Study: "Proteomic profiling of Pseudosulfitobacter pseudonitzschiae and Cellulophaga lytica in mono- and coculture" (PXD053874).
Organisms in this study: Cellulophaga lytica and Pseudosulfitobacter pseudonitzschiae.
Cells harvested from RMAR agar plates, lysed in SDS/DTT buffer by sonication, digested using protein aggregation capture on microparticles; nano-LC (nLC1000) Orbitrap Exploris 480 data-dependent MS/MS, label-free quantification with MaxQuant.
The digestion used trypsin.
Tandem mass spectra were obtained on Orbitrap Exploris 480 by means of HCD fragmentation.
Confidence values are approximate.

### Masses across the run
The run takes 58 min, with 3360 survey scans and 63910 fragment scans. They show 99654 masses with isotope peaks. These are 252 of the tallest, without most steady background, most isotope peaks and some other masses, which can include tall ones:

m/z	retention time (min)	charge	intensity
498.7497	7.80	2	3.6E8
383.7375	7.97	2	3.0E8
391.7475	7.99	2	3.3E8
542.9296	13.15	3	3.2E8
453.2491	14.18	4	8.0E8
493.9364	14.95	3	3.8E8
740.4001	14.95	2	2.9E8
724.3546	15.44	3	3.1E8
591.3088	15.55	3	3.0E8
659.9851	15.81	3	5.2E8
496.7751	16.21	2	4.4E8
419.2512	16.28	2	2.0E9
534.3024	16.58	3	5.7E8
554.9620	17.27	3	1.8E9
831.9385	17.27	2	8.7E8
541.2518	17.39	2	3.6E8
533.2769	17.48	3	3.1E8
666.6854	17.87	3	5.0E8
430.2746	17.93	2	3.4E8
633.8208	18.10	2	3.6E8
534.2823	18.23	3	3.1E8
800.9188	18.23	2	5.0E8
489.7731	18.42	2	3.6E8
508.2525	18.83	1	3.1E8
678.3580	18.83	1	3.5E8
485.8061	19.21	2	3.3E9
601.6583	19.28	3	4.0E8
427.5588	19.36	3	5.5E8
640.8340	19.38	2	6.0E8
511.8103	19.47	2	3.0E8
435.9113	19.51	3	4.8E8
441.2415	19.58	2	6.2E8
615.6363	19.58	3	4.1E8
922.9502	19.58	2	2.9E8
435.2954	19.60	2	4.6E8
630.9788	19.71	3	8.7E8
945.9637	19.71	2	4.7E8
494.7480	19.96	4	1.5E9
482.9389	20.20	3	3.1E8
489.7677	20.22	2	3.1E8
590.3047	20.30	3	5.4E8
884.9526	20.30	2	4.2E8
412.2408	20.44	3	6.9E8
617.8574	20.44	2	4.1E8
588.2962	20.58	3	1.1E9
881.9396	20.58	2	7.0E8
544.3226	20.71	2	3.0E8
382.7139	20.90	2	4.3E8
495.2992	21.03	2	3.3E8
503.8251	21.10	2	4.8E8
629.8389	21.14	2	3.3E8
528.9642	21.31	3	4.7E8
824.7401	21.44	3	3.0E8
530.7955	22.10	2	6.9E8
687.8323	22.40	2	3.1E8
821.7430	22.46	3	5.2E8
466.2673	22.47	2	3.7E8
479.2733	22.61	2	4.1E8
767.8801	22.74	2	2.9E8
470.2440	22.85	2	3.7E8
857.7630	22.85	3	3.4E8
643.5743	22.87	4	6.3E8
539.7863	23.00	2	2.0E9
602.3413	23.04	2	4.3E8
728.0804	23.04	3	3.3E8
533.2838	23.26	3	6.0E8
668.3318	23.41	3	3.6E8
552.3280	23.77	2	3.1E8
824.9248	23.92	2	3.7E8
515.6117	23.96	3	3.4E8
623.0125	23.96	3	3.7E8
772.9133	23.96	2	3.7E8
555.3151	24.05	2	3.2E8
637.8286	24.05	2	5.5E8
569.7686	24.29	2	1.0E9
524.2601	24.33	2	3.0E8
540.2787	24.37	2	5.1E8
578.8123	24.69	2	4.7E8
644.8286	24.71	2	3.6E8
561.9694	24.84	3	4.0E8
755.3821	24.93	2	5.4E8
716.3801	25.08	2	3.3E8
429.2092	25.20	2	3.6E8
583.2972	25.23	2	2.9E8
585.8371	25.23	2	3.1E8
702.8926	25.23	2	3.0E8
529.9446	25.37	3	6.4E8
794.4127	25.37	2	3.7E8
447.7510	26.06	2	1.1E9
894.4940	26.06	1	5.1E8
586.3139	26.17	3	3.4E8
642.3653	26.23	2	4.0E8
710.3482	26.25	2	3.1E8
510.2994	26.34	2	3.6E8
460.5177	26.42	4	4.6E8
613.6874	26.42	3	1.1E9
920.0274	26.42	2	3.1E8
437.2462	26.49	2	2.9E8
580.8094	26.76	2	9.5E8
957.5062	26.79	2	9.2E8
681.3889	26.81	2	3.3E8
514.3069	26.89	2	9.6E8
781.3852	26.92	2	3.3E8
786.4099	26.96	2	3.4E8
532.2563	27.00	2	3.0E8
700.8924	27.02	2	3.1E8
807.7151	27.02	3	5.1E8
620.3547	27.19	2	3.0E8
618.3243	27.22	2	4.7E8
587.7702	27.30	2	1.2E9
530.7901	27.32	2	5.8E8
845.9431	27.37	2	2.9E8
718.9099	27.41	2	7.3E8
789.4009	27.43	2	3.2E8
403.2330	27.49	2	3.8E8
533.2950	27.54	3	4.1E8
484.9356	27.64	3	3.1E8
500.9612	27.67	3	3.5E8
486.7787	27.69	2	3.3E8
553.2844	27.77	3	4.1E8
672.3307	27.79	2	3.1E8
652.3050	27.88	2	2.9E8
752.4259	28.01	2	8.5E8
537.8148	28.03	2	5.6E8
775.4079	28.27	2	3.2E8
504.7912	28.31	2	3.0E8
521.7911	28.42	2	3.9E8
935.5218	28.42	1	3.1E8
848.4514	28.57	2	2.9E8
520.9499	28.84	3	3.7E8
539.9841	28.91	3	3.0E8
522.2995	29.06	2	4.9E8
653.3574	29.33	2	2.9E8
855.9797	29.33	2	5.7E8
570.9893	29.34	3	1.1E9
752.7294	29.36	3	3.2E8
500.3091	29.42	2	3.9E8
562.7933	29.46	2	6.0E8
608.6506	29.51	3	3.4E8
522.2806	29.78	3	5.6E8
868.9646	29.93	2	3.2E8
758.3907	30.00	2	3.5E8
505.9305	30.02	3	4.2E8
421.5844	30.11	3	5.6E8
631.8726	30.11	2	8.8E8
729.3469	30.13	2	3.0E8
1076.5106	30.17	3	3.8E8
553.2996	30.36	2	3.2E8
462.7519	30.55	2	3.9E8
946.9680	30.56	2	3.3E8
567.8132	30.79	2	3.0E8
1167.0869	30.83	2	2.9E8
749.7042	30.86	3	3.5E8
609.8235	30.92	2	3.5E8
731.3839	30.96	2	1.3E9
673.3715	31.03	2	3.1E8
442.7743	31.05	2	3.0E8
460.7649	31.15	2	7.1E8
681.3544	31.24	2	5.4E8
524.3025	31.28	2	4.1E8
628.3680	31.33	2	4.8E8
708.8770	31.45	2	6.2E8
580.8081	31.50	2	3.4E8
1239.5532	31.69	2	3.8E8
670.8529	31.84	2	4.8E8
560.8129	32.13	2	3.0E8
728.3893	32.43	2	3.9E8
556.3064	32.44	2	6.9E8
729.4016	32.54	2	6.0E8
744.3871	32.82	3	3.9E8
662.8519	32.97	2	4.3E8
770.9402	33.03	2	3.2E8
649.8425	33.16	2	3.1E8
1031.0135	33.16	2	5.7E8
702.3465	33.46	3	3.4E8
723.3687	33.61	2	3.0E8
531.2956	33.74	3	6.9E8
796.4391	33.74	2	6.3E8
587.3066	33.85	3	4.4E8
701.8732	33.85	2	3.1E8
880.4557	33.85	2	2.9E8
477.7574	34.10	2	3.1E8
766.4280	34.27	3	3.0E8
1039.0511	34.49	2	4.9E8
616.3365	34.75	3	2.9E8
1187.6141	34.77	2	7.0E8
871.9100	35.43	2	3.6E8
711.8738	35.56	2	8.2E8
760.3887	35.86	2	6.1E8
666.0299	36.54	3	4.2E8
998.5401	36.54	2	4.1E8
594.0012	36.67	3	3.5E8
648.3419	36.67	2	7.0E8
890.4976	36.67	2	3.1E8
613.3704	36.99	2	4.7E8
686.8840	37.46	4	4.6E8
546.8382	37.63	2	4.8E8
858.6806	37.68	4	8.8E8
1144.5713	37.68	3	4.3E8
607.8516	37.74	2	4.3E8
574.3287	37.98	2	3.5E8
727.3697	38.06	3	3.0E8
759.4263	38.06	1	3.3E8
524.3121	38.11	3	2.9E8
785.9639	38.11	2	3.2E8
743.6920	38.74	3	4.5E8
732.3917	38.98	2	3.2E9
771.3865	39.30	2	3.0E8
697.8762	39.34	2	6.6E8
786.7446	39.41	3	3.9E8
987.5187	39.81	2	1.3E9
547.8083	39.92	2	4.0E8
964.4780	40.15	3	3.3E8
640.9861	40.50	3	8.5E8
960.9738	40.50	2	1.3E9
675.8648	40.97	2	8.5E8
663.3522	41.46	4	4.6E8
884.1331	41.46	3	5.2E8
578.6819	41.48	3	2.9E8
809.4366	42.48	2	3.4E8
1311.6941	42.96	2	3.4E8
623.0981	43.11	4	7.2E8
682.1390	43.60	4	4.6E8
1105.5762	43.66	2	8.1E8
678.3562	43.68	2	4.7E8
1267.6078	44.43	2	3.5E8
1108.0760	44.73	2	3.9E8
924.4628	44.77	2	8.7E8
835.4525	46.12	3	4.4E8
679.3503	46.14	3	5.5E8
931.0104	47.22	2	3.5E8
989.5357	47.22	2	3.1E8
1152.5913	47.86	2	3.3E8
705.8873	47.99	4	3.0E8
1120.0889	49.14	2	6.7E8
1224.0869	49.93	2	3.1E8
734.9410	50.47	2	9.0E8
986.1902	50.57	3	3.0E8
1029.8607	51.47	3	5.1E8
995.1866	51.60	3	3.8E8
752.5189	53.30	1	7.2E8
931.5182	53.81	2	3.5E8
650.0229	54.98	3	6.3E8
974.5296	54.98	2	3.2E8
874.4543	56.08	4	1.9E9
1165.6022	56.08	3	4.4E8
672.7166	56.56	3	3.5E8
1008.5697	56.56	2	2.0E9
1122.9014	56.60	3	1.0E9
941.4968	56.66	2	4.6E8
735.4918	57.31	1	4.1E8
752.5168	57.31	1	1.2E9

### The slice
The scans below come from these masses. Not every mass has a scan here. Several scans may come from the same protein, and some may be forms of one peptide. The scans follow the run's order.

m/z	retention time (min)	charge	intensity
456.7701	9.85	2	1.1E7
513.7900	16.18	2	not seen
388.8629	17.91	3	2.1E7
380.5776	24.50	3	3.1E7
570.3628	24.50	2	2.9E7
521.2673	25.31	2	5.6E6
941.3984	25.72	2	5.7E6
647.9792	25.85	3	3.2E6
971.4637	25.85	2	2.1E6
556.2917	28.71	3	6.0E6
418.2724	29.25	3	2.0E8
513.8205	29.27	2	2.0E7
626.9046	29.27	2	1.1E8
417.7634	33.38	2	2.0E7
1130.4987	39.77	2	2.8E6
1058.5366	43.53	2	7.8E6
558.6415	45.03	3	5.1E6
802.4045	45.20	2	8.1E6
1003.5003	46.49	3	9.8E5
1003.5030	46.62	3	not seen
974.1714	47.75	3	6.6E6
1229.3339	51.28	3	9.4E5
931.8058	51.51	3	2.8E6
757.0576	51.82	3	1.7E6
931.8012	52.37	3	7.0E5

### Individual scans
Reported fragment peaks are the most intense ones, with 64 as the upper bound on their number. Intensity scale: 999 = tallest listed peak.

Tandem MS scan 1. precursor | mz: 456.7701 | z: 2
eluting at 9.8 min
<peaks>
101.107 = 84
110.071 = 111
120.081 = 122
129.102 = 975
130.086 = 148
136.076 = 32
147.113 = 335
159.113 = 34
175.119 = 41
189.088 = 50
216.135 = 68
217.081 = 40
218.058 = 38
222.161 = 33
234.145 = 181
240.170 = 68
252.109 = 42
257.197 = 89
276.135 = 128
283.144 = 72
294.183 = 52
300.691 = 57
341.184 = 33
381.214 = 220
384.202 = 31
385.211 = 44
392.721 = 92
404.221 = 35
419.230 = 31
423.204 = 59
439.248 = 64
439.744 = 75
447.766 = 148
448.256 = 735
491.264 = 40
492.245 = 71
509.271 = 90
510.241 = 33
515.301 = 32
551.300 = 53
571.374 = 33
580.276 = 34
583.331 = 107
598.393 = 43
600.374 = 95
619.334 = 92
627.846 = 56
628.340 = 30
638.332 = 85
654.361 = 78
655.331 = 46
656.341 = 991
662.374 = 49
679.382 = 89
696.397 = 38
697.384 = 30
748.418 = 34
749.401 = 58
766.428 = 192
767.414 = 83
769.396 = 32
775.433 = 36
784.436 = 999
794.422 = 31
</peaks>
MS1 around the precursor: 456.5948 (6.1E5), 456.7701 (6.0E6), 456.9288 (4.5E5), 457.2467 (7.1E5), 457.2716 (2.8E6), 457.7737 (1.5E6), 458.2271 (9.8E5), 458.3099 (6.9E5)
Match: KKFQFSK
Conf.: almost certain
Other candidates: n/a
From: Small ribosomal subunit protein uS9 (rpsI, F0RC29)
Fragment annotation: 784.436 -> y6, 656.341 -> y5, 129.102 -> y1-H2O, 448.256 -> parent-NH3++, 147.113 -> y1, 381.214 -> y3, 766.428 -> b6, 234.145 -> y2, 130.086 -> y1-NH3, 447.766 -> parent-H2O++, 276.135 -> int. FQ, 120.081 -> immonium F, 392.721 -> y6++, 509.271 -> y4, 257.197 -> b2, 638.332 -> y5-H2O, 101.107 -> a1, 767.414 -> y6-NH3, 492.245 -> y4-NH3, 216.135 -> y2-H2O, 240.170 -> b2-NH3, 423.204 -> int. FQF, 749.401 -> b6-NH3, 551.300 -> int. KFQF, 491.264 -> y4-H2O, 748.418 -> b6-H2O, 515.301 -> b4-NH3

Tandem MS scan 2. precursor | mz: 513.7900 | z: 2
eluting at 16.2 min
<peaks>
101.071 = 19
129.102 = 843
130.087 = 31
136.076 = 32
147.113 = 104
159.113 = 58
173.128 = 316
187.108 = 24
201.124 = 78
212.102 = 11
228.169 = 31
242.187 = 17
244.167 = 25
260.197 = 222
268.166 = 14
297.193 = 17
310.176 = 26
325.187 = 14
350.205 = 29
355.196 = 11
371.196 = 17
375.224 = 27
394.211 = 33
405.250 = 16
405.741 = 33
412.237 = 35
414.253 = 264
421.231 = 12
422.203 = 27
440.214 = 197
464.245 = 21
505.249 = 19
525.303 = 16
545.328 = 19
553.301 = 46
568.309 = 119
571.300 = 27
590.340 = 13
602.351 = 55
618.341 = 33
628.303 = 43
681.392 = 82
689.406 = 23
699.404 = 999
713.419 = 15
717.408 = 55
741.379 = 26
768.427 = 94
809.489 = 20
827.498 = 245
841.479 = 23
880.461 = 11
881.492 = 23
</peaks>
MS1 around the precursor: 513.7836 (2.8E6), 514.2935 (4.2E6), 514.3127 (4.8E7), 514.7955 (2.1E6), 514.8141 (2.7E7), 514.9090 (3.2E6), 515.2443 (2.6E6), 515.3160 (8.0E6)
Match: RYANLVYK
Conf.: about even
Other candidates: n/a
From: Haem-binding uptake Tiki superfamily ChaN domain-containing protein (Celly_0642, F0RB75), if the peptide is right
Fragment annotation: 699.404 -> b6-H2O, 129.102 -> y1-H2O, 147.113 -> y1, 717.408 -> b6, 618.341 -> b5, 136.076 -> immonium Y, 130.087 -> y1-NH3, 350.205 -> b6-H2O++, 310.176 -> y2, 689.406 -> a6, 505.249 -> b4, 590.340 -> a5, 880.461 -> b7

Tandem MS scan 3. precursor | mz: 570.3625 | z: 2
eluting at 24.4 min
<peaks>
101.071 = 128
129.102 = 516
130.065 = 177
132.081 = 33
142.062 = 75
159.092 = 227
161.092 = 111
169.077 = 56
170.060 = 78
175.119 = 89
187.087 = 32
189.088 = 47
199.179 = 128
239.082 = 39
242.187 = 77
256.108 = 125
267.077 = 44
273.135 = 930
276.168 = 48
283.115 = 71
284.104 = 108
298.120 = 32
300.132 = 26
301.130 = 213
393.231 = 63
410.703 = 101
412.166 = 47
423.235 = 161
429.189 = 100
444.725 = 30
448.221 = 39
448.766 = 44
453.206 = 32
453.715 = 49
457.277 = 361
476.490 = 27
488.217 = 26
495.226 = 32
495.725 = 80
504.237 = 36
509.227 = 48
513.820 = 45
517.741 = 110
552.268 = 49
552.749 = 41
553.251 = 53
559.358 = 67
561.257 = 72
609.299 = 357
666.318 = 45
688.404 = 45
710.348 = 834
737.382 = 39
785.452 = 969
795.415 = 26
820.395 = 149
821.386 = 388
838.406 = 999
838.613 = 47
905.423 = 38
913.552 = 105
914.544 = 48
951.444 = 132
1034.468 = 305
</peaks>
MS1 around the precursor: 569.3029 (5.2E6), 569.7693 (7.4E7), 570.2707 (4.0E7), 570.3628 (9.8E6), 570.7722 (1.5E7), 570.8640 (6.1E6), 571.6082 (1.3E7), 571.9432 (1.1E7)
Match: ILKPEGLLTR
Conf.: almost certain
Other candidates: n/a
From: Small ribosomal subunit protein uS9 (rpsI, F0RC29)
Fragment annotation: 785.452 -> y7, 457.277 -> y8++, 199.179 -> a2, 913.552 -> y8, 175.119 -> y1, 559.358 -> y5, 393.231 -> y7++, 276.168 -> y2, 688.404 -> y6, 513.820 -> y9++, 448.766 -> y8-NH3++

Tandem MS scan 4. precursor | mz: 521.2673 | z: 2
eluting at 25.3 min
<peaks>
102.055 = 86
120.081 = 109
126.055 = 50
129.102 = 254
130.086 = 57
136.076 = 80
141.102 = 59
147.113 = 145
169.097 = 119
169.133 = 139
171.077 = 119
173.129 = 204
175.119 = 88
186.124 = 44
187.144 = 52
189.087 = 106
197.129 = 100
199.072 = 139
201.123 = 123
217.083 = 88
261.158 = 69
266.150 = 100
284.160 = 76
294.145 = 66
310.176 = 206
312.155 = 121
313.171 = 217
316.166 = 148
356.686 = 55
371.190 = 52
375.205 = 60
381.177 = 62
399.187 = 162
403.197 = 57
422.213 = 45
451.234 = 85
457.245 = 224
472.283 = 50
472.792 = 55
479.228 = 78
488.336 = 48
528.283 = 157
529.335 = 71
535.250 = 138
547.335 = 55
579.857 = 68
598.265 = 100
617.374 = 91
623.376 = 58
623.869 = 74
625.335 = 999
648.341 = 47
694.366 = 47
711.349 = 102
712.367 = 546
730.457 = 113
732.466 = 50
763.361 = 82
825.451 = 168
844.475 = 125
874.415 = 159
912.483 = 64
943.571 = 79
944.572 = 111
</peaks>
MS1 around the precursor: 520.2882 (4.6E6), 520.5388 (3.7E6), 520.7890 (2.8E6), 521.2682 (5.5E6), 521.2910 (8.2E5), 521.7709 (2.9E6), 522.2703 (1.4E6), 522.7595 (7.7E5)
Match: ESLSPAFYK
Conf.: almost certain
Other candidates: n/a
From: Transglutaminase domain-containing protein (Celly_1990, F0RDQ1)
Fragment annotation: 625.335 -> y5, 712.367 -> y6, 129.102 -> y1-H2O, 457.245 -> y3, 313.171 -> y5++, 310.176 -> y2, 173.129 -> int. SL-CO, 825.451 -> y7, 399.187 -> b4-H2O, 528.283 -> y4, 316.166 -> int. PAF, 147.113 -> y1, 199.072 -> b2-H2O, 201.123 -> int. SL, 312.155 -> b3-H2O, 169.097 -> int. PA, 120.081 -> immonium F, 189.087 -> a2, 217.083 -> b2, 102.055 -> a1, 136.076 -> immonium Y, 479.228 -> int. PAFY, 912.483 -> y8, 141.102 -> int. PA-CO, 130.086 -> y1-NH3, 403.197 -> int. SPAF, 356.686 -> y6++

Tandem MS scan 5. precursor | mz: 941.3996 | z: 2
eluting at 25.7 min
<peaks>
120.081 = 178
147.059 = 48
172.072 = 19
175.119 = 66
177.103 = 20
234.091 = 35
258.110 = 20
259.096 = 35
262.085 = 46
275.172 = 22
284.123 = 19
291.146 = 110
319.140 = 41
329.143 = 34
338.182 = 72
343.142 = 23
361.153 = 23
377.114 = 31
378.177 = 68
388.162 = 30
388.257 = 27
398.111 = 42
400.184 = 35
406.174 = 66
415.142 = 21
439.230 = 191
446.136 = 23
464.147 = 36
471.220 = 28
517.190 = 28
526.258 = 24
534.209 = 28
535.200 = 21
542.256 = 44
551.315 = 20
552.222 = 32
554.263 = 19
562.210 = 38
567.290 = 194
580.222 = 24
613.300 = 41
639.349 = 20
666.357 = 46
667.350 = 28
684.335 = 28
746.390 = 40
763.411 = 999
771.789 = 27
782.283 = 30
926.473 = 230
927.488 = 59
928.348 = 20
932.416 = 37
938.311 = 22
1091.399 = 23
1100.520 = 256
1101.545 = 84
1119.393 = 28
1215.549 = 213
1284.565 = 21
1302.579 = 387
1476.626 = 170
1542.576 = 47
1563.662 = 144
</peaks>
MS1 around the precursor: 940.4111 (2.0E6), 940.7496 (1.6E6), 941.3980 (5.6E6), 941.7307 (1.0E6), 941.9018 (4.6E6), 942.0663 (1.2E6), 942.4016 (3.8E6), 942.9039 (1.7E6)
Match: GGGFSC[+71.0371]SDC[+71.0371]YPVQTYR
Conf.: highly likely
Other candidates: n/a
From: Na-Ca exchanger/integrin-beta4 (Celly_0517, F0RA23)
Fragment annotation: 763.411 -> y6, 1302.579 -> y10, 1100.520 -> y8, 926.473 -> y7, 1215.549 -> y9, 567.290 -> y4, 439.230 -> y3, 120.081 -> immonium F, 1476.626 -> y11, 1563.662 -> y12, 291.146 -> a4, 338.182 -> y2, 378.177 -> a5, 406.174 -> b5, 175.119 -> y1, 262.085 -> int. SC[+71.0371], 666.357 -> y5, 542.256 -> y8-NH3++, 319.140 -> b4, 746.390 -> y6-NH3, 562.210 -> b6-H2O, 464.147 -> int. SC[+71.0371]SD, 234.091 -> int. SC[+71.0371]-CO, 552.222 -> a6, 377.114 -> int. C[+71.0371]SD, 782.283 -> b8, 388.162 -> b5-H2O, 1119.393 -> b10, 580.222 -> b6, 1091.399 -> a10, 938.311 -> b9-H2O, 1284.565 -> y10-H2O, 172.072 -> b3

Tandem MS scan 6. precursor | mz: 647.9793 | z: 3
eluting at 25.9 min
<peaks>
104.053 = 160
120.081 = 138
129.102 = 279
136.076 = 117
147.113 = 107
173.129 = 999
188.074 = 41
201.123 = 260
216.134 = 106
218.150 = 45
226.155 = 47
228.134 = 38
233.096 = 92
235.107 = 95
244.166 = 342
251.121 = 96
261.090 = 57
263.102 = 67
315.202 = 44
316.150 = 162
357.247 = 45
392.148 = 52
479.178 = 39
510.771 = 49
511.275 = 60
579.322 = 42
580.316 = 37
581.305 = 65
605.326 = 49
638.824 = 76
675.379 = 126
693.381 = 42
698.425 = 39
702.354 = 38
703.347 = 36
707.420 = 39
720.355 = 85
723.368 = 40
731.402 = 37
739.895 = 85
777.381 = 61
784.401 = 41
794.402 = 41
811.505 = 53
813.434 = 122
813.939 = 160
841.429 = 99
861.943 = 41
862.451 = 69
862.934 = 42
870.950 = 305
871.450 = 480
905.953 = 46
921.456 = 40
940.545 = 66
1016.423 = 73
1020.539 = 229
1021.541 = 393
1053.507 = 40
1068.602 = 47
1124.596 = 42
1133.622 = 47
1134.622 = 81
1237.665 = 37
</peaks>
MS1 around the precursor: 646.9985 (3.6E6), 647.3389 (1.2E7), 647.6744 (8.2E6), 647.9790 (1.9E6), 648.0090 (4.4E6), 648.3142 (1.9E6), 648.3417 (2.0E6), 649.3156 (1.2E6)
Match: MENDNTLDTSKFTNIAK
Conf.: almost certain
Other candidates: n/a
From: Uncharacterized protein (Celly_3073, F0RDE8)
Fragment annotation: 129.102 -> y1-H2O, 201.123 -> y2-NH3, 104.053 -> immonium M, 120.081 -> immonium F, 675.379 -> y6-H2O, 147.113 -> y1, 841.429 -> y15++, 233.096 -> a2, 261.090 -> b2, 905.953 -> y16++, 218.150 -> y2, 1124.596 -> y10, 784.401 -> y14++
Likely co-fragmented peptide: SLDFESKLPTDKYTAPK/3 at m/z 647.34, with 244.166 -> y2, 315.202 -> y3, 316.150 -> b3, 1020.539 -> y9, 1133.622 -> y10

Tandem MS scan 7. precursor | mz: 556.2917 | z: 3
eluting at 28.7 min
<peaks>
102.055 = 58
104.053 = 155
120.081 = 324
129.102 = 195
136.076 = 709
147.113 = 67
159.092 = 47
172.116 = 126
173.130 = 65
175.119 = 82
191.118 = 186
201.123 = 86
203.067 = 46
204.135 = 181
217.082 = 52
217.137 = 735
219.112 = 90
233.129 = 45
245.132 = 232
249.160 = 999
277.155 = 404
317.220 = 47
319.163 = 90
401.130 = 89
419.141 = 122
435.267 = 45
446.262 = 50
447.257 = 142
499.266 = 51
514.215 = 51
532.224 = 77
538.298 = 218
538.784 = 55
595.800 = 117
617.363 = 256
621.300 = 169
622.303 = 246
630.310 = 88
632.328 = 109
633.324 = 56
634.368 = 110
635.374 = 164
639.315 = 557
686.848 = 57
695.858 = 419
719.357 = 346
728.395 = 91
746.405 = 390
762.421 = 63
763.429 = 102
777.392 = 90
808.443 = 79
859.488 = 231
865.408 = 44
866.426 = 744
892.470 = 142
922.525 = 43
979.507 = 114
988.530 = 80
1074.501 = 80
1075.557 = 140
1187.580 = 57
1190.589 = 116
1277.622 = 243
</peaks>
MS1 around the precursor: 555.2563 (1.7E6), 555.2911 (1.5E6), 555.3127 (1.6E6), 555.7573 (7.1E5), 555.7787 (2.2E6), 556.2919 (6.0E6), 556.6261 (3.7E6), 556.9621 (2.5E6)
Match: LYISDSEIEGLKDGK
Conf.: almost certain
Other candidates: n/a
From: Uncharacterized protein (Celly_3073, F0RDE8)
Fragment annotation: 249.160 -> a2, 136.076 -> immonium Y, 639.315 -> y12++, 695.858 -> y13++, 277.155 -> b2, 746.405 -> y7, 617.363 -> y6, 1277.622 -> y12, 859.488 -> y8, 129.102 -> y1-H2O, 204.135 -> y2, 447.257 -> y4, 1075.557 -> y10, 419.141 -> int. SDSE, 595.800 -> y11++, 1190.589 -> y11, 728.395 -> y7-H2O, 319.163 -> y3, 777.392 -> y14++, 630.310 -> y12-H2O++, 201.123 -> int. IS, 988.530 -> y9, 147.113 -> y1, 173.130 -> int. IS-CO, 102.055 -> immonium E, 686.848 -> y13-H2O++, 217.082 -> int. SE, 203.067 -> int. SD

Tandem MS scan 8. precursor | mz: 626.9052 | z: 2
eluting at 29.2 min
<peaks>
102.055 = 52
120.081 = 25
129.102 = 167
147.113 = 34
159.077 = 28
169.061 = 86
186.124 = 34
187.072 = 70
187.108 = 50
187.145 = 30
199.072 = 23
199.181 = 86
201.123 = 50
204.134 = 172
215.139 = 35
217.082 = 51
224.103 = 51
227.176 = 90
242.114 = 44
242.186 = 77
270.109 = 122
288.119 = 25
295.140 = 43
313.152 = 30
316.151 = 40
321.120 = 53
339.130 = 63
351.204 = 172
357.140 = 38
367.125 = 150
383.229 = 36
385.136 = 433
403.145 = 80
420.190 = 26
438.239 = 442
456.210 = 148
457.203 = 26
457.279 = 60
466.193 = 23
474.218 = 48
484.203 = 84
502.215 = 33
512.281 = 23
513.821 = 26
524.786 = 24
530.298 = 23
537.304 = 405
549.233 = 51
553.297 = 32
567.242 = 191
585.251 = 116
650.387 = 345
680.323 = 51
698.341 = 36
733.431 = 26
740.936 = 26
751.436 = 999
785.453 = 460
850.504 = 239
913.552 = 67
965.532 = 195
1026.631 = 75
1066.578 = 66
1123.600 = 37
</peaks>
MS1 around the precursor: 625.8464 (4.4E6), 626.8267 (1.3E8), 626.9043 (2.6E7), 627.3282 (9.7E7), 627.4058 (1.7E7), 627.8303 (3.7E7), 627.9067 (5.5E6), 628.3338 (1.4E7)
Against scan 3, this peptide measures about 113.09 Da heavier. Shared peaks include scan 3's y7, y8, y8++ and y9++.
Match: LILKPEGLLTR
Conf.: highly likely
Other candidates: n/a
From: Small ribosomal subunit protein uS9 (rpsI, F0RC29)
Fragment annotation: 785.453 -> y7, 227.176 -> b2, 199.181 -> a2, 1026.631 -> y9, 913.552 -> y8, 457.279 -> y8++, 102.055 -> immonium E, 513.821 -> y9++
Likely co-fragmented peptide: EGTDVTIVSFGK/2 at m/z 626.83, with 147.113 -> y1, 187.072 -> b2, 204.134 -> y2, 288.119 -> b3, 351.204 -> y3, 403.145 -> b4, 438.239 -> y4, 502.215 -> b5, 537.304 -> y5, 650.387 -> y6, 751.436 -> y7, 850.504 -> y8, 965.532 -> y9, 1066.578 -> y10, 1123.600 -> y11

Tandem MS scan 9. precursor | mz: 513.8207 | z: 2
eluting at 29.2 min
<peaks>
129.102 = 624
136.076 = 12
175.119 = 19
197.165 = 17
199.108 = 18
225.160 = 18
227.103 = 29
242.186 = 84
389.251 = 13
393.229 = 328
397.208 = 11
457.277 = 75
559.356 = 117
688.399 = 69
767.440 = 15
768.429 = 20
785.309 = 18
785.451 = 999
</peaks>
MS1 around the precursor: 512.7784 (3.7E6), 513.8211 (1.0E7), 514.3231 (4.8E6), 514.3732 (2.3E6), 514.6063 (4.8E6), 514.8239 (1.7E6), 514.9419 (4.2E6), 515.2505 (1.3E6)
Compared with scan 3, this peptide measures about 113.08 Da lighter. Recurring here: scan 3's y1, y5, y6, y7, y7++ and y8++.
Match: LKPEGLLTR
Conf.: almost certain
Other candidates: n/a
From: Small ribosomal subunit protein uS9 (rpsI, F0RC29)
Fragment annotation: 785.451 -> y7, 393.229 -> y7++, 559.356 -> y5, 242.186 -> b2, 457.277 -> y8++, 688.399 -> y6, 227.103 -> int. PE, 768.429 -> y7-NH3, 175.119 -> y1, 225.160 -> b2-NH3, 199.108 -> int. PE-CO, 767.440 -> y7-H2O, 389.251 -> y3, 397.208 -> int. PEGL

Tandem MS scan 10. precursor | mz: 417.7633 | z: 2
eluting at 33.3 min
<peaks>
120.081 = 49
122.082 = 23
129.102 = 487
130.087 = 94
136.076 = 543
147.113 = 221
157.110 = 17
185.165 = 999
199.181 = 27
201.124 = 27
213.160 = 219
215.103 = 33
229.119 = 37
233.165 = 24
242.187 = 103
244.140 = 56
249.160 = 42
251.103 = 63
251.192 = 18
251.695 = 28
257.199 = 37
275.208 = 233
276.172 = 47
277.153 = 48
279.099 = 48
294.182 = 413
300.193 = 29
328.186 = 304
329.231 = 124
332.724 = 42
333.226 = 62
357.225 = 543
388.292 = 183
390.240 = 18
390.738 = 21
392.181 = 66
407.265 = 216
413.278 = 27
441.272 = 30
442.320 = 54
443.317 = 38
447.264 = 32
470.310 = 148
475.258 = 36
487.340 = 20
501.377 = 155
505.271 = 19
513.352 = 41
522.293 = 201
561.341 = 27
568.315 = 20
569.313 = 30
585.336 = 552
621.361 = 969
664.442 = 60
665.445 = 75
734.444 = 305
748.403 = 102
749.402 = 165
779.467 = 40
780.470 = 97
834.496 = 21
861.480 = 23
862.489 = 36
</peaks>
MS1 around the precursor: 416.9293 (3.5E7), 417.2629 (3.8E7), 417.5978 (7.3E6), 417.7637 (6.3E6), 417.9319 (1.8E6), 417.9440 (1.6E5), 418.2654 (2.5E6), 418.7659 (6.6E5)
Match: no confident match
Several fragments fit a peptide of similar m/z: RSLLDYLIKK/3 at m/z 416.93, with 147.113 -> y1, 244.140 -> b2, 275.208 -> y2, 357.225 -> b3, 388.292 -> y3, 470.310 -> b4, 501.377 -> y4, 585.336 -> b5, 664.442 -> y5, 748.403 -> b6, 779.467 -> y6, 861.480 -> b7

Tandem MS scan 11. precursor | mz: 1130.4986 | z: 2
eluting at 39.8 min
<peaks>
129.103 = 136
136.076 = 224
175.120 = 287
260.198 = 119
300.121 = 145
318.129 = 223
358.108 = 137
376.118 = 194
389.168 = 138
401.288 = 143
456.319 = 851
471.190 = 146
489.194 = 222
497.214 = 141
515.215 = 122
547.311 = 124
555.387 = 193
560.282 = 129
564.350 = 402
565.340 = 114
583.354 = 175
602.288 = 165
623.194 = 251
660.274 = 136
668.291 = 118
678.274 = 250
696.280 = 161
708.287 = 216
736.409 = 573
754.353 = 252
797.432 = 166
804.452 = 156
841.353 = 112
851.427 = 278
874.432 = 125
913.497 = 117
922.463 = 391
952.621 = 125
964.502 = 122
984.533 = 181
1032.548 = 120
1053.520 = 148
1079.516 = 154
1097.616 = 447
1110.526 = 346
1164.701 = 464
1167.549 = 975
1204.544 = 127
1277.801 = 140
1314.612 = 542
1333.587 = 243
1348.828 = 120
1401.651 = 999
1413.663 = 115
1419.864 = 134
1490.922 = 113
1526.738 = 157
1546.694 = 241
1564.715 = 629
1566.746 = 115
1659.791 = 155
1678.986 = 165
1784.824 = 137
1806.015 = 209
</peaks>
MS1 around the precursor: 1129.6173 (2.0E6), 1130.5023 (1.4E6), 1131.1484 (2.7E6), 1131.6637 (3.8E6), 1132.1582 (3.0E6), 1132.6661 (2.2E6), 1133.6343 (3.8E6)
Match: TTDASGYYSFGGMADGDYLIR
Conf.: almost certain
Other candidates: n/a
From: Na-Ca exchanger/integrin-beta4 (Celly_0517, F0RA23)
Fragment annotation: 1401.651 -> y13, 1167.549 -> y11, 1564.715 -> y14, 736.409 -> y6, 1314.612 -> y12, 564.350 -> y4, 922.463 -> y8, 1110.526 -> y10, 175.120 -> y1, 851.427 -> y7, 678.274 -> b7-H2O, 1546.694 -> y14-H2O, 136.076 -> immonium Y, 318.129 -> b3, 696.280 -> b7, 1053.520 -> y9, 471.190 -> int. SGYY, 300.121 -> b3-H2O, 401.288 -> y3, 389.168 -> b4, 1784.824 -> y16, 515.215 -> b6-H2O, 668.291 -> a7, 841.353 -> b8-H2O

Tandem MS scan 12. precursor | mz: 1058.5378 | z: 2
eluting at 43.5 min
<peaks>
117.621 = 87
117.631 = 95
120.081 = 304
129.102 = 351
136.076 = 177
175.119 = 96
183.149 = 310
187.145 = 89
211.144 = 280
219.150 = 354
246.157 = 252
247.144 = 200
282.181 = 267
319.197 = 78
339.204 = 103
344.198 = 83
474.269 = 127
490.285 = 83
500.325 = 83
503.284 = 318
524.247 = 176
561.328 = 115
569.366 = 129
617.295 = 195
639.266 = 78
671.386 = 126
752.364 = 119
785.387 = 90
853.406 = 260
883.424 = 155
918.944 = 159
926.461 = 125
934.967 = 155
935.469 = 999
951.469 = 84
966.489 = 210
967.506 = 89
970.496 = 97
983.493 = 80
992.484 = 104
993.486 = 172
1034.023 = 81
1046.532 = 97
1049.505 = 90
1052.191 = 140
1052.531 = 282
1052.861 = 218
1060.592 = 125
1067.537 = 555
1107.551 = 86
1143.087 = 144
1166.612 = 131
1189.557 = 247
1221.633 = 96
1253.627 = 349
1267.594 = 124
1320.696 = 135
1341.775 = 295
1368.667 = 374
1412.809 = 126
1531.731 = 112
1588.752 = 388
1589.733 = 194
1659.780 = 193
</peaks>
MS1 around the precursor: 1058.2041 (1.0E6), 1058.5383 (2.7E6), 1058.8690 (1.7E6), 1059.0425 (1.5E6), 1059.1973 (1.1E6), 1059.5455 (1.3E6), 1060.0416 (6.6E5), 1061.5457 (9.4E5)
Match: FVPLAGYDSVTLTLDYDAR
Conf.: almost certain
Other candidates: n/a
From: Na-Ca exchanger/integrin-beta4 (Celly_0517, F0RA23)
Fragment annotation: 935.469 -> y17++, 1067.537 -> y9, 1588.752 -> y14, 1368.667 -> y12, 219.150 -> a2, 183.149 -> int. PL-CO, 120.081 -> immonium F, 211.144 -> int. PL, 282.181 -> int. PLA, 853.406 -> y7, 246.157 -> y2, 966.489 -> y8, 247.144 -> b2, 617.295 -> int. PLAGYD, 1659.780 -> y15, 136.076 -> immonium Y, 524.247 -> y4, 1166.612 -> y10, 926.461 -> y17-H2O++, 752.364 -> y6, 1531.731 -> y13, 339.204 -> int. PLAG, 175.119 -> y1, 344.198 -> b3
Likely co-fragmented peptide: VFADNGANVAFTYSSSEAPALELEKELTAK/3 at m/z 1058.20, with 319.197 -> y3, 561.328 -> y5, 1060.592 -> y9, 1412.809 -> y13

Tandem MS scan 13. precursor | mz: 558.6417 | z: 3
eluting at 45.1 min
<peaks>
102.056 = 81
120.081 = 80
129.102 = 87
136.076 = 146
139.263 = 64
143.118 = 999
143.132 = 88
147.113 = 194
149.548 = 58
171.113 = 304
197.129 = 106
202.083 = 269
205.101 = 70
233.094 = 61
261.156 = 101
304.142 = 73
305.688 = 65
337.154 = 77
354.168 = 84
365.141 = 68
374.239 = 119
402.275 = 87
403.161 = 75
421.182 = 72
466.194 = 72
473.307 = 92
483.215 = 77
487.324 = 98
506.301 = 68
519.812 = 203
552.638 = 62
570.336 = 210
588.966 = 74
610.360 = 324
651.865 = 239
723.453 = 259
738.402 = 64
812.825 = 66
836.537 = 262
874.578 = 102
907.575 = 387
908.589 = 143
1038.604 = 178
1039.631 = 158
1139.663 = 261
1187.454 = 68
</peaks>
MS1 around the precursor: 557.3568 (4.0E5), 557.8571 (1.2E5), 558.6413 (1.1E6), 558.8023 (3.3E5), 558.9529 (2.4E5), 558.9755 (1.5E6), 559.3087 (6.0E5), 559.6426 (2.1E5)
Match: GLSNYTMALLHAVGVK
Conf.: almost certain
Other candidates: n/a
From: Transglutaminase domain-containing protein (Celly_1990, F0RDQ1)
Fragment annotation: 143.118 -> a2, 907.575 -> y9, 171.113 -> b2, 202.083 -> int. SN, 836.537 -> y8, 1139.663 -> y11, 723.453 -> y7, 651.865 -> y12++, 570.336 -> y11++, 519.812 -> y10++, 147.113 -> y1, 136.076 -> immonium Y, 473.307 -> y5, 129.102 -> y1-H2O, 402.275 -> y4, 466.194 -> int. SNYT, 205.101 -> int. TM-CO, 305.688 -> y6++, 552.638 -> parent-H2O+++, 233.094 -> int. TM

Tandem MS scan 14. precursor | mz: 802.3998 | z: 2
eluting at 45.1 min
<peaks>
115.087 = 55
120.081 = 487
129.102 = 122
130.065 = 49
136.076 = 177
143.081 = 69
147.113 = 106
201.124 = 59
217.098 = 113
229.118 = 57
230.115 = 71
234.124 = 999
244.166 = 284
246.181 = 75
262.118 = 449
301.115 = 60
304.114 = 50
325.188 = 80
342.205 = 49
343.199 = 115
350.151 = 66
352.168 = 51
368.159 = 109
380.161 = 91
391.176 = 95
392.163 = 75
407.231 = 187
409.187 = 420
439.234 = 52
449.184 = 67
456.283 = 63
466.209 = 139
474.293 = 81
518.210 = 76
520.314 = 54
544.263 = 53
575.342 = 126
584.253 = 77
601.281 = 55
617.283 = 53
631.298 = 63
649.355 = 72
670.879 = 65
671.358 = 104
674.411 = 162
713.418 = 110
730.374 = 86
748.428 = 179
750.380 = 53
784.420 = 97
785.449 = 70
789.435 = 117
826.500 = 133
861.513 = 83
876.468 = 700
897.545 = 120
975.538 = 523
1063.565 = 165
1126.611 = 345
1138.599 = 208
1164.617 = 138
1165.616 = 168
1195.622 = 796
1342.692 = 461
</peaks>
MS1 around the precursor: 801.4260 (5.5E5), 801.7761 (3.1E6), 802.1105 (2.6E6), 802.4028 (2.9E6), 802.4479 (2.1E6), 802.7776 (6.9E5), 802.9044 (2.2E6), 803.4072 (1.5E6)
Match: NFFGYVSDVTDIVK
Conf.: highly likely
Other candidates: n/a
From: Na-Ca exchanger/integrin-beta4 (Celly_0517, F0RA23)
Fragment annotation: 234.124 -> a2, 1195.622 -> y11, 876.468 -> y8, 975.538 -> y9, 120.081 -> immonium F, 1342.692 -> y12, 262.118 -> b2, 409.187 -> b3, 1138.599 -> y10, 136.076 -> immonium Y, 674.411 -> y6, 466.209 -> b4, 575.342 -> y5, 129.102 -> y1-H2O, 789.435 -> y7, 368.159 -> int. FGY, 147.113 -> y1, 391.176 -> b3-H2O, 474.293 -> y4, 246.181 -> y2, 392.163 -> b3-NH3, 449.184 -> b4-NH3, 456.283 -> y4-H2O, 201.124 -> int. VT, 229.118 -> int. DI, 352.168 -> int. FFG
Likely co-fragmented peptide: AASLIKEIAGGDITSDIVELYPK/3 at m/z 801.77, with 143.081 -> b2, 230.115 -> b3, 244.166 -> y2, 343.199 -> b4, 407.231 -> y3, 520.314 -> y4, 649.355 -> y5, 713.418 -> b7, 748.428 -> y6, 826.500 -> b8, 861.513 -> y7, 897.545 -> b9, 1063.565 -> y9, 1126.611 -> b12, 1164.617 -> y10

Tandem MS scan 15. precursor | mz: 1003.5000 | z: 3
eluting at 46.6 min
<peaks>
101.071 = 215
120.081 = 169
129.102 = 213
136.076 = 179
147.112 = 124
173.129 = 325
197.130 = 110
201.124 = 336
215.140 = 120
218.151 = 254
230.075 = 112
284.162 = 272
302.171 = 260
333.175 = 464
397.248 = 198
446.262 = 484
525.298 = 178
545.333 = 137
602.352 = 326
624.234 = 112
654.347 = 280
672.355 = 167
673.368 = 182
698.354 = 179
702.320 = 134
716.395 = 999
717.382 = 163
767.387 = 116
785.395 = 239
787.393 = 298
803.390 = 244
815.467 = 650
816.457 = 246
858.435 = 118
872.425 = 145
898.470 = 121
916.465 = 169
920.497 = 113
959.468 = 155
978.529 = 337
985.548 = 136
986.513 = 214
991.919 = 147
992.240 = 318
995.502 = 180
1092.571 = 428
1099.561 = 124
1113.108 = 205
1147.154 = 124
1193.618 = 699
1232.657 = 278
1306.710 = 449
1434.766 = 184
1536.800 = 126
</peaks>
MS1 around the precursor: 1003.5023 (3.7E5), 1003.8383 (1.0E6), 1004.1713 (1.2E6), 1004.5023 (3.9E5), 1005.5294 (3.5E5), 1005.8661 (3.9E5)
Match: TVTLGAEMLEADNQTQLTNYVNGVIDAK
Conf.: almost certain
Other candidates: n/a
From: Haem-binding uptake Tiki superfamily ChaN domain-containing protein (Celly_0642, F0RB75)
Fragment annotation: 716.395 -> y7, 1193.618 -> y11, 815.467 -> y8, 446.262 -> y4, 333.175 -> y3, 1306.710 -> y12, 1092.571 -> y10, 978.529 -> y9, 201.124 -> b2, 602.352 -> y6, 173.129 -> a2, 654.347 -> b7-H2O, 284.162 -> b3-H2O, 302.171 -> b3, 218.151 -> y2, 803.390 -> b8, 785.395 -> b8-H2O, 101.071 -> immonium Q, 129.102 -> y1-H2O, 397.248 -> b4-H2O, 1434.766 -> y13, 136.076 -> immonium Y, 525.298 -> b6-H2O, 672.355 -> b7, 545.333 -> y5, 147.112 -> y1, 898.470 -> b9-H2O, 215.140 -> int. TL, 197.130 -> int. TL-H2O

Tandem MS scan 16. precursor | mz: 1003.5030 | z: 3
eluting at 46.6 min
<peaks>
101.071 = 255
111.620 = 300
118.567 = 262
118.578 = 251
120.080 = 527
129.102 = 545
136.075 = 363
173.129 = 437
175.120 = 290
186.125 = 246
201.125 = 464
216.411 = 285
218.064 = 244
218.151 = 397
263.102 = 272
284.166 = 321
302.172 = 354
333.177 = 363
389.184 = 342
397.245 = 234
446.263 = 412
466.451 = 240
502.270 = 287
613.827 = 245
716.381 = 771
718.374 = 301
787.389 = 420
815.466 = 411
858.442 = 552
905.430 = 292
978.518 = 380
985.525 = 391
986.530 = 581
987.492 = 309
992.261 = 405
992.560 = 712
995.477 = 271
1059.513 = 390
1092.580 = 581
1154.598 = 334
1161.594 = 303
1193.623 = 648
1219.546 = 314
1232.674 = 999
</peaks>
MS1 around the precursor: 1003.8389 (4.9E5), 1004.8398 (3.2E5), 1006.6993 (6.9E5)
Same precursor as scan 15 and at about the same time. Shared peaks include that scan's b3, y2, y3, y4, y8, y9, y10 and y11.
Match: TVTLGAEMLEADNQTQLTNYVNGVIDAK
Conf.: highly likely
Other candidates: n/a
From: Haem-binding uptake Tiki superfamily ChaN domain-containing protein (Celly_0642, F0RB75)
Fragment annotation: 1193.623 -> y11, 1092.580 -> y10, 129.102 -> y1-H2O, 201.125 -> b2, 173.129 -> a2, 446.263 -> y4, 815.466 -> y8, 218.151 -> y2, 978.518 -> y9, 136.075 -> immonium Y, 333.177 -> y3, 302.172 -> b3, 284.166 -> b3-H2O, 101.071 -> immonium Q, 397.245 -> b4-H2O

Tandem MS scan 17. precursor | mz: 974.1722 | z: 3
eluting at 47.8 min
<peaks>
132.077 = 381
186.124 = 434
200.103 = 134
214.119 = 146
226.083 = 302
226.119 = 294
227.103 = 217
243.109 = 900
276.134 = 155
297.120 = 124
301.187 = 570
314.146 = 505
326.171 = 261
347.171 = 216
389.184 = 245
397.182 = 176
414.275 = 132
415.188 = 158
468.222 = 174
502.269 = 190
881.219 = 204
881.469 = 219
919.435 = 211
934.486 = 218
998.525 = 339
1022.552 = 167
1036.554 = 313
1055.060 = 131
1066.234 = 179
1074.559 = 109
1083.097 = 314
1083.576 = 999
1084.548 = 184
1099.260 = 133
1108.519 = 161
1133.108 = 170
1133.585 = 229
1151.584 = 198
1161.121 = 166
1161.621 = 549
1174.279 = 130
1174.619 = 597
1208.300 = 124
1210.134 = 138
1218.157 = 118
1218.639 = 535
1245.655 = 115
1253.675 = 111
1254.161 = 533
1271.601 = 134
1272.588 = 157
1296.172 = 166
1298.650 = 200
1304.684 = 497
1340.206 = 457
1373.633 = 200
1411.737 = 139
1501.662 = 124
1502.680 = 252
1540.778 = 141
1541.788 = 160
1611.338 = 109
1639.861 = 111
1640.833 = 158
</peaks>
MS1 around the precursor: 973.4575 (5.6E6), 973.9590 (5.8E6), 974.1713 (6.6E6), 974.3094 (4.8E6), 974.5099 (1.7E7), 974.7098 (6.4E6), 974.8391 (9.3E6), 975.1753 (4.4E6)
Match: NQATANGVGLQGAVVELFDSSGNFIQRK
Conf.: highly likely
Other candidates: n/a
From: Na-Ca exchanger/integrin-beta4 (Celly_0517, F0RA23)
Fragment annotation: 243.109 -> b2, 314.146 -> b3, 1036.554 -> y9, 226.083 -> b2-NH3, 1298.650 -> y11, 1151.584 -> y10, 397.182 -> b4-H2O, 468.222 -> b5-H2O, 1161.121 -> y22++, 1541.788 -> y13 isotope, 214.119 -> int. GVG, 1540.778 -> y13, 1411.737 -> y12, 297.120 -> b3-NH3, 1639.861 -> y14, 1074.559 -> y20-NH3++

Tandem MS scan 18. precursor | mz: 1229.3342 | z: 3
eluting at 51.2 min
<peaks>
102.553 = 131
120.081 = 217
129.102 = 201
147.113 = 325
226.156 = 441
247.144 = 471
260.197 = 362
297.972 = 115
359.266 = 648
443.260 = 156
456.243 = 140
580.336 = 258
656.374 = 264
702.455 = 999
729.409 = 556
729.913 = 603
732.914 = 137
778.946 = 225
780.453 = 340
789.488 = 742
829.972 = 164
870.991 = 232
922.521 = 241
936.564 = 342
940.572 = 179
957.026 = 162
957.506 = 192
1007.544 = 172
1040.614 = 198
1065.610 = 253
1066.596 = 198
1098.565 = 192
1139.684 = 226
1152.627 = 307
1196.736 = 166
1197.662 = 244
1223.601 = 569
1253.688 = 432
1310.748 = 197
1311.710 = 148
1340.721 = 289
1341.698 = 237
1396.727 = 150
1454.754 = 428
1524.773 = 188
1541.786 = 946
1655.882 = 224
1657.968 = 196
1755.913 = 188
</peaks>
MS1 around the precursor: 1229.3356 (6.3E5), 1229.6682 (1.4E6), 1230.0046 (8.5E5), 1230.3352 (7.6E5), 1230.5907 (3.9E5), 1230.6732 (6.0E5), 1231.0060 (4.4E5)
Match: FVIPKPASVTVGNFVTTTATISNSTSEFSPFVVLK
Conf.: almost certain
Other candidates: n/a
From: Na-Ca exchanger/integrin-beta4 (Celly_0517, F0RA23)
Fragment annotation: 702.455 -> y6, 1541.786 -> y14, 789.488 -> y7, 359.266 -> y3, 729.913 -> b14++ isotope, 729.409 -> b14++, 247.144 -> b2, 226.156 -> int. PK, 1253.688 -> y11, 1454.754 -> y13, 260.197 -> y2, 936.564 -> y8, 147.113 -> y1, 1152.627 -> y10, 1340.721 -> y12, 870.991 -> b17-H2O++, 1139.684 -> b11, 778.946 -> b15++, 120.081 -> immonium F, 129.102 -> y1-H2O, 1040.614 -> b10, 1310.748 -> b13, 1755.913 -> y16, 957.026 -> b19-H2O++, 456.243 -> int. PASVT

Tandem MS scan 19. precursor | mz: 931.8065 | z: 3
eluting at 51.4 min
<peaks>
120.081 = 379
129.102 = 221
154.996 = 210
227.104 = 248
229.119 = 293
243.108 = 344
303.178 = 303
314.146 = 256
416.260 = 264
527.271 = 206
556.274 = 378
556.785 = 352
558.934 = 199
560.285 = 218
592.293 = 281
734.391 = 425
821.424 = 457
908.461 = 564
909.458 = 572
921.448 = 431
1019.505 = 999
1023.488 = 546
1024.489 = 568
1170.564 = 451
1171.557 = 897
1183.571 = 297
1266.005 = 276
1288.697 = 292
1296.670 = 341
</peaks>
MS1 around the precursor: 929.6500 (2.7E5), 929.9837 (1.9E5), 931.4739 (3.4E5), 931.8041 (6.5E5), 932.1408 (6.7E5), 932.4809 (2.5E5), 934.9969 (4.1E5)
Match: NQATAN(deam)GVGLQGAVVELFDSSGNFIQR
Conf.: more likely than not
Other candidates: NQATANGVGLQGAVVELFDSSGNFIQR isolated at M+1 (less likely); NQATANGVGLQ(deam)GAVVELFDSSGNFIQR (less likely)
From: Na-Ca exchanger/integrin-beta4 (Celly_0517, F0RA23)
Fragment annotation, assuming the first: 909.458 -> b10-H2O, 1024.489 -> y9 isotope, 908.461 -> y8, 1023.488 -> y9, 821.424 -> y7, 1170.564 -> y10, 734.391 -> y6, 120.081 -> immonium F, 243.108 -> b2, 303.178 -> y2, 1183.571 -> b13, 229.119 -> int. VE, 416.260 -> y3, 314.146 -> b3

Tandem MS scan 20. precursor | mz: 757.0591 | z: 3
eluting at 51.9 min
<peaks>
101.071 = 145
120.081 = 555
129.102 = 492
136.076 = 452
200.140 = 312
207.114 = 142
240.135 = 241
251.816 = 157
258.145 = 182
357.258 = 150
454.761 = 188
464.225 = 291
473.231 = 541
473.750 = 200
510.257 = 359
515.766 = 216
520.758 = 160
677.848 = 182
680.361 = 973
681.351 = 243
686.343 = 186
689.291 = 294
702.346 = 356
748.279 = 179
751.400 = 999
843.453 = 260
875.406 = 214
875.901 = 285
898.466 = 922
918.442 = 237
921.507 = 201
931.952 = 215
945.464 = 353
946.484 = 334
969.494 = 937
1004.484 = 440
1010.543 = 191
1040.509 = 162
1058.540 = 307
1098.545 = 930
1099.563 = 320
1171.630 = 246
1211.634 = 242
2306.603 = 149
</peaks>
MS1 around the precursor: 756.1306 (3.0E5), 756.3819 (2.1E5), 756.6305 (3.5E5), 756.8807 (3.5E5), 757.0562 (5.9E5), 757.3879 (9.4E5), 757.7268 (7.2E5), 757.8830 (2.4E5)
Match: QKPQSFNDLLEAFAGLSFEK
Conf.: highly likely
Other candidates: n/a
From: Uncharacterized protein (Celly_3073, F0RDE8)
Fragment annotation: 751.400 -> y7, 680.361 -> y6, 969.494 -> y9, 1098.545 -> y10, 898.466 -> y8, 120.081 -> immonium F, 473.231 -> b8++, 129.102 -> y1-H2O, 510.257 -> y4, 1058.540 -> b9, 689.291 -> int. PQSFND, 464.225 -> b8-H2O++, 1171.630 -> b10, 1211.634 -> y11, 240.135 -> b2-NH3, 686.343 -> b12++, 677.848 -> b12-NH3++, 258.145 -> y2-H2O, 1040.509 -> b9-H2O, 520.758 -> b9-H2O++, 101.071 -> a1

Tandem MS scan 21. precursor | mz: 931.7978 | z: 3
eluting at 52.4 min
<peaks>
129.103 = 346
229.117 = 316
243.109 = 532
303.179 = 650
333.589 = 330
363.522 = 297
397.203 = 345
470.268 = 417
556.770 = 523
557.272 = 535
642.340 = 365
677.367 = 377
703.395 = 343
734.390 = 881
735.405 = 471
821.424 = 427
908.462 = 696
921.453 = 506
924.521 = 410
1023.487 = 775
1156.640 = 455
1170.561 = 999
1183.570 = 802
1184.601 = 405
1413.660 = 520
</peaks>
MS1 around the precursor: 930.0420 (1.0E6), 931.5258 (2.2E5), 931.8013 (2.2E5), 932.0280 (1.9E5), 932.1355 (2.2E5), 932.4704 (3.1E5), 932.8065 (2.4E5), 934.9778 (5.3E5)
Match: NQATAN(deam)GVGLQGAVVELFDSSGNFIQR
Conf.: highly likely
Other candidates: n/a
From: Na-Ca exchanger/integrin-beta4 (Celly_0517, F0RA23)
Fragment annotation: 1170.561 -> y10, 734.390 -> y6, 1183.570 -> b13, 1023.487 -> y9, 908.462 -> y8, 303.179 -> y2, 243.109 -> b2, 821.424 -> y7, 677.367 -> y5, 229.117 -> int. VE

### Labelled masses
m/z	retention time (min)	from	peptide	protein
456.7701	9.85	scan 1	KKFQFSK	rpsI
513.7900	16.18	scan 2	RYANLVYK (uncertain)	Haem-binding uptake Tiki superfamily ChaN domain-containing protein (F0RB75), if the peptide is right
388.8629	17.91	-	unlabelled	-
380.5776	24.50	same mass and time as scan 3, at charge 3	ILKPEGLLTR	rpsI
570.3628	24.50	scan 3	ILKPEGLLTR	rpsI
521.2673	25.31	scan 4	ESLSPAFYK	Transglutaminase domain-containing protein (F0RDQ1)
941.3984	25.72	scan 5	GGGFSC[+71.0371]SDC[+71.0371]YPVQTYR	Na-Ca exchanger/integrin-beta4 (F0RA23)
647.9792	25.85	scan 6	MENDNTLDTSKFTNIAK	Uncharacterized protein (F0RDE8)
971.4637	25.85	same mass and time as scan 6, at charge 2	MENDNTLDTSKFTNIAK	Uncharacterized protein (F0RDE8)
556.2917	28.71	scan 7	LYISDSEIEGLKDGK	Uncharacterized protein (F0RDE8)
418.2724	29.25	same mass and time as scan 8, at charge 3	LILKPEGLLTR	rpsI
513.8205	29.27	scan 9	LKPEGLLTR	rpsI
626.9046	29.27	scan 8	LILKPEGLLTR	rpsI
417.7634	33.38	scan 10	unlabelled	-
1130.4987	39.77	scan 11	TTDASGYYSFGGMADGDYLIR	Na-Ca exchanger/integrin-beta4 (F0RA23)
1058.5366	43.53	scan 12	FVPLAGYDSVTLTLDYDAR	Na-Ca exchanger/integrin-beta4 (F0RA23)
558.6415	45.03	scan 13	GLSNYTMALLHAVGVK	Transglutaminase domain-containing protein (F0RDQ1)
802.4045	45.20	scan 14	NFFGYVSDVTDIVK	Na-Ca exchanger/integrin-beta4 (F0RA23)
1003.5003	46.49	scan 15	TVTLGAEMLEADNQTQLTNYVNGVIDAK	Haem-binding uptake Tiki superfamily ChaN domain-containing protein (F0RB75)
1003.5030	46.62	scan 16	TVTLGAEMLEADNQTQLTNYVNGVIDAK	Haem-binding uptake Tiki superfamily ChaN domain-containing protein (F0RB75)
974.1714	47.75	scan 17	NQATANGVGLQGAVVELFDSSGNFIQRK	Na-Ca exchanger/integrin-beta4 (F0RA23)
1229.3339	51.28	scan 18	FVIPKPASVTVGNFVTTTATISNSTSEFSPFVVLK	Na-Ca exchanger/integrin-beta4 (F0RA23)
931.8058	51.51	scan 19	NQATAN(deam)GVGLQGAVVELFDSSGNFIQR (uncertain)	Na-Ca exchanger/integrin-beta4 (F0RA23)
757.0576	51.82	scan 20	QKPQSFNDLLEAFAGLSFEK	Uncharacterized protein (F0RDE8)
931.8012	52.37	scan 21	NQATAN(deam)GVGLQGAVVELFDSSGNFIQR	Na-Ca exchanger/integrin-beta4 (F0RA23)

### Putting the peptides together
- Scans 1, 3, 8 and 9: 4 peptides of Small ribosomal subunit protein uS9 (rpsI, F0RC29). These scans cover residues 94-104 and 121-127 of its 128 residues.
- Scans 4 and 13: 2 peptides of Transglutaminase domain-containing protein (Celly_1990, F0RDQ1). These scans cover residues 218-226 and 331-346 of its 637 residues.
- Scans 5, 11, 12, 14, 17, 18, 19 and 21: 7 peptides of Na-Ca exchanger/integrin-beta4 (Celly_0517, F0RA23). These scans cover residues 98-116, 637-650, 859-907, 918-933 and 1457-1491 of its 1508 residues.
- Scans 6, 7 and 20: 3 peptides of Uncharacterized protein (Celly_3073, F0RDE8). These scans cover residues 1-37 and 203-217 of its 236 residues.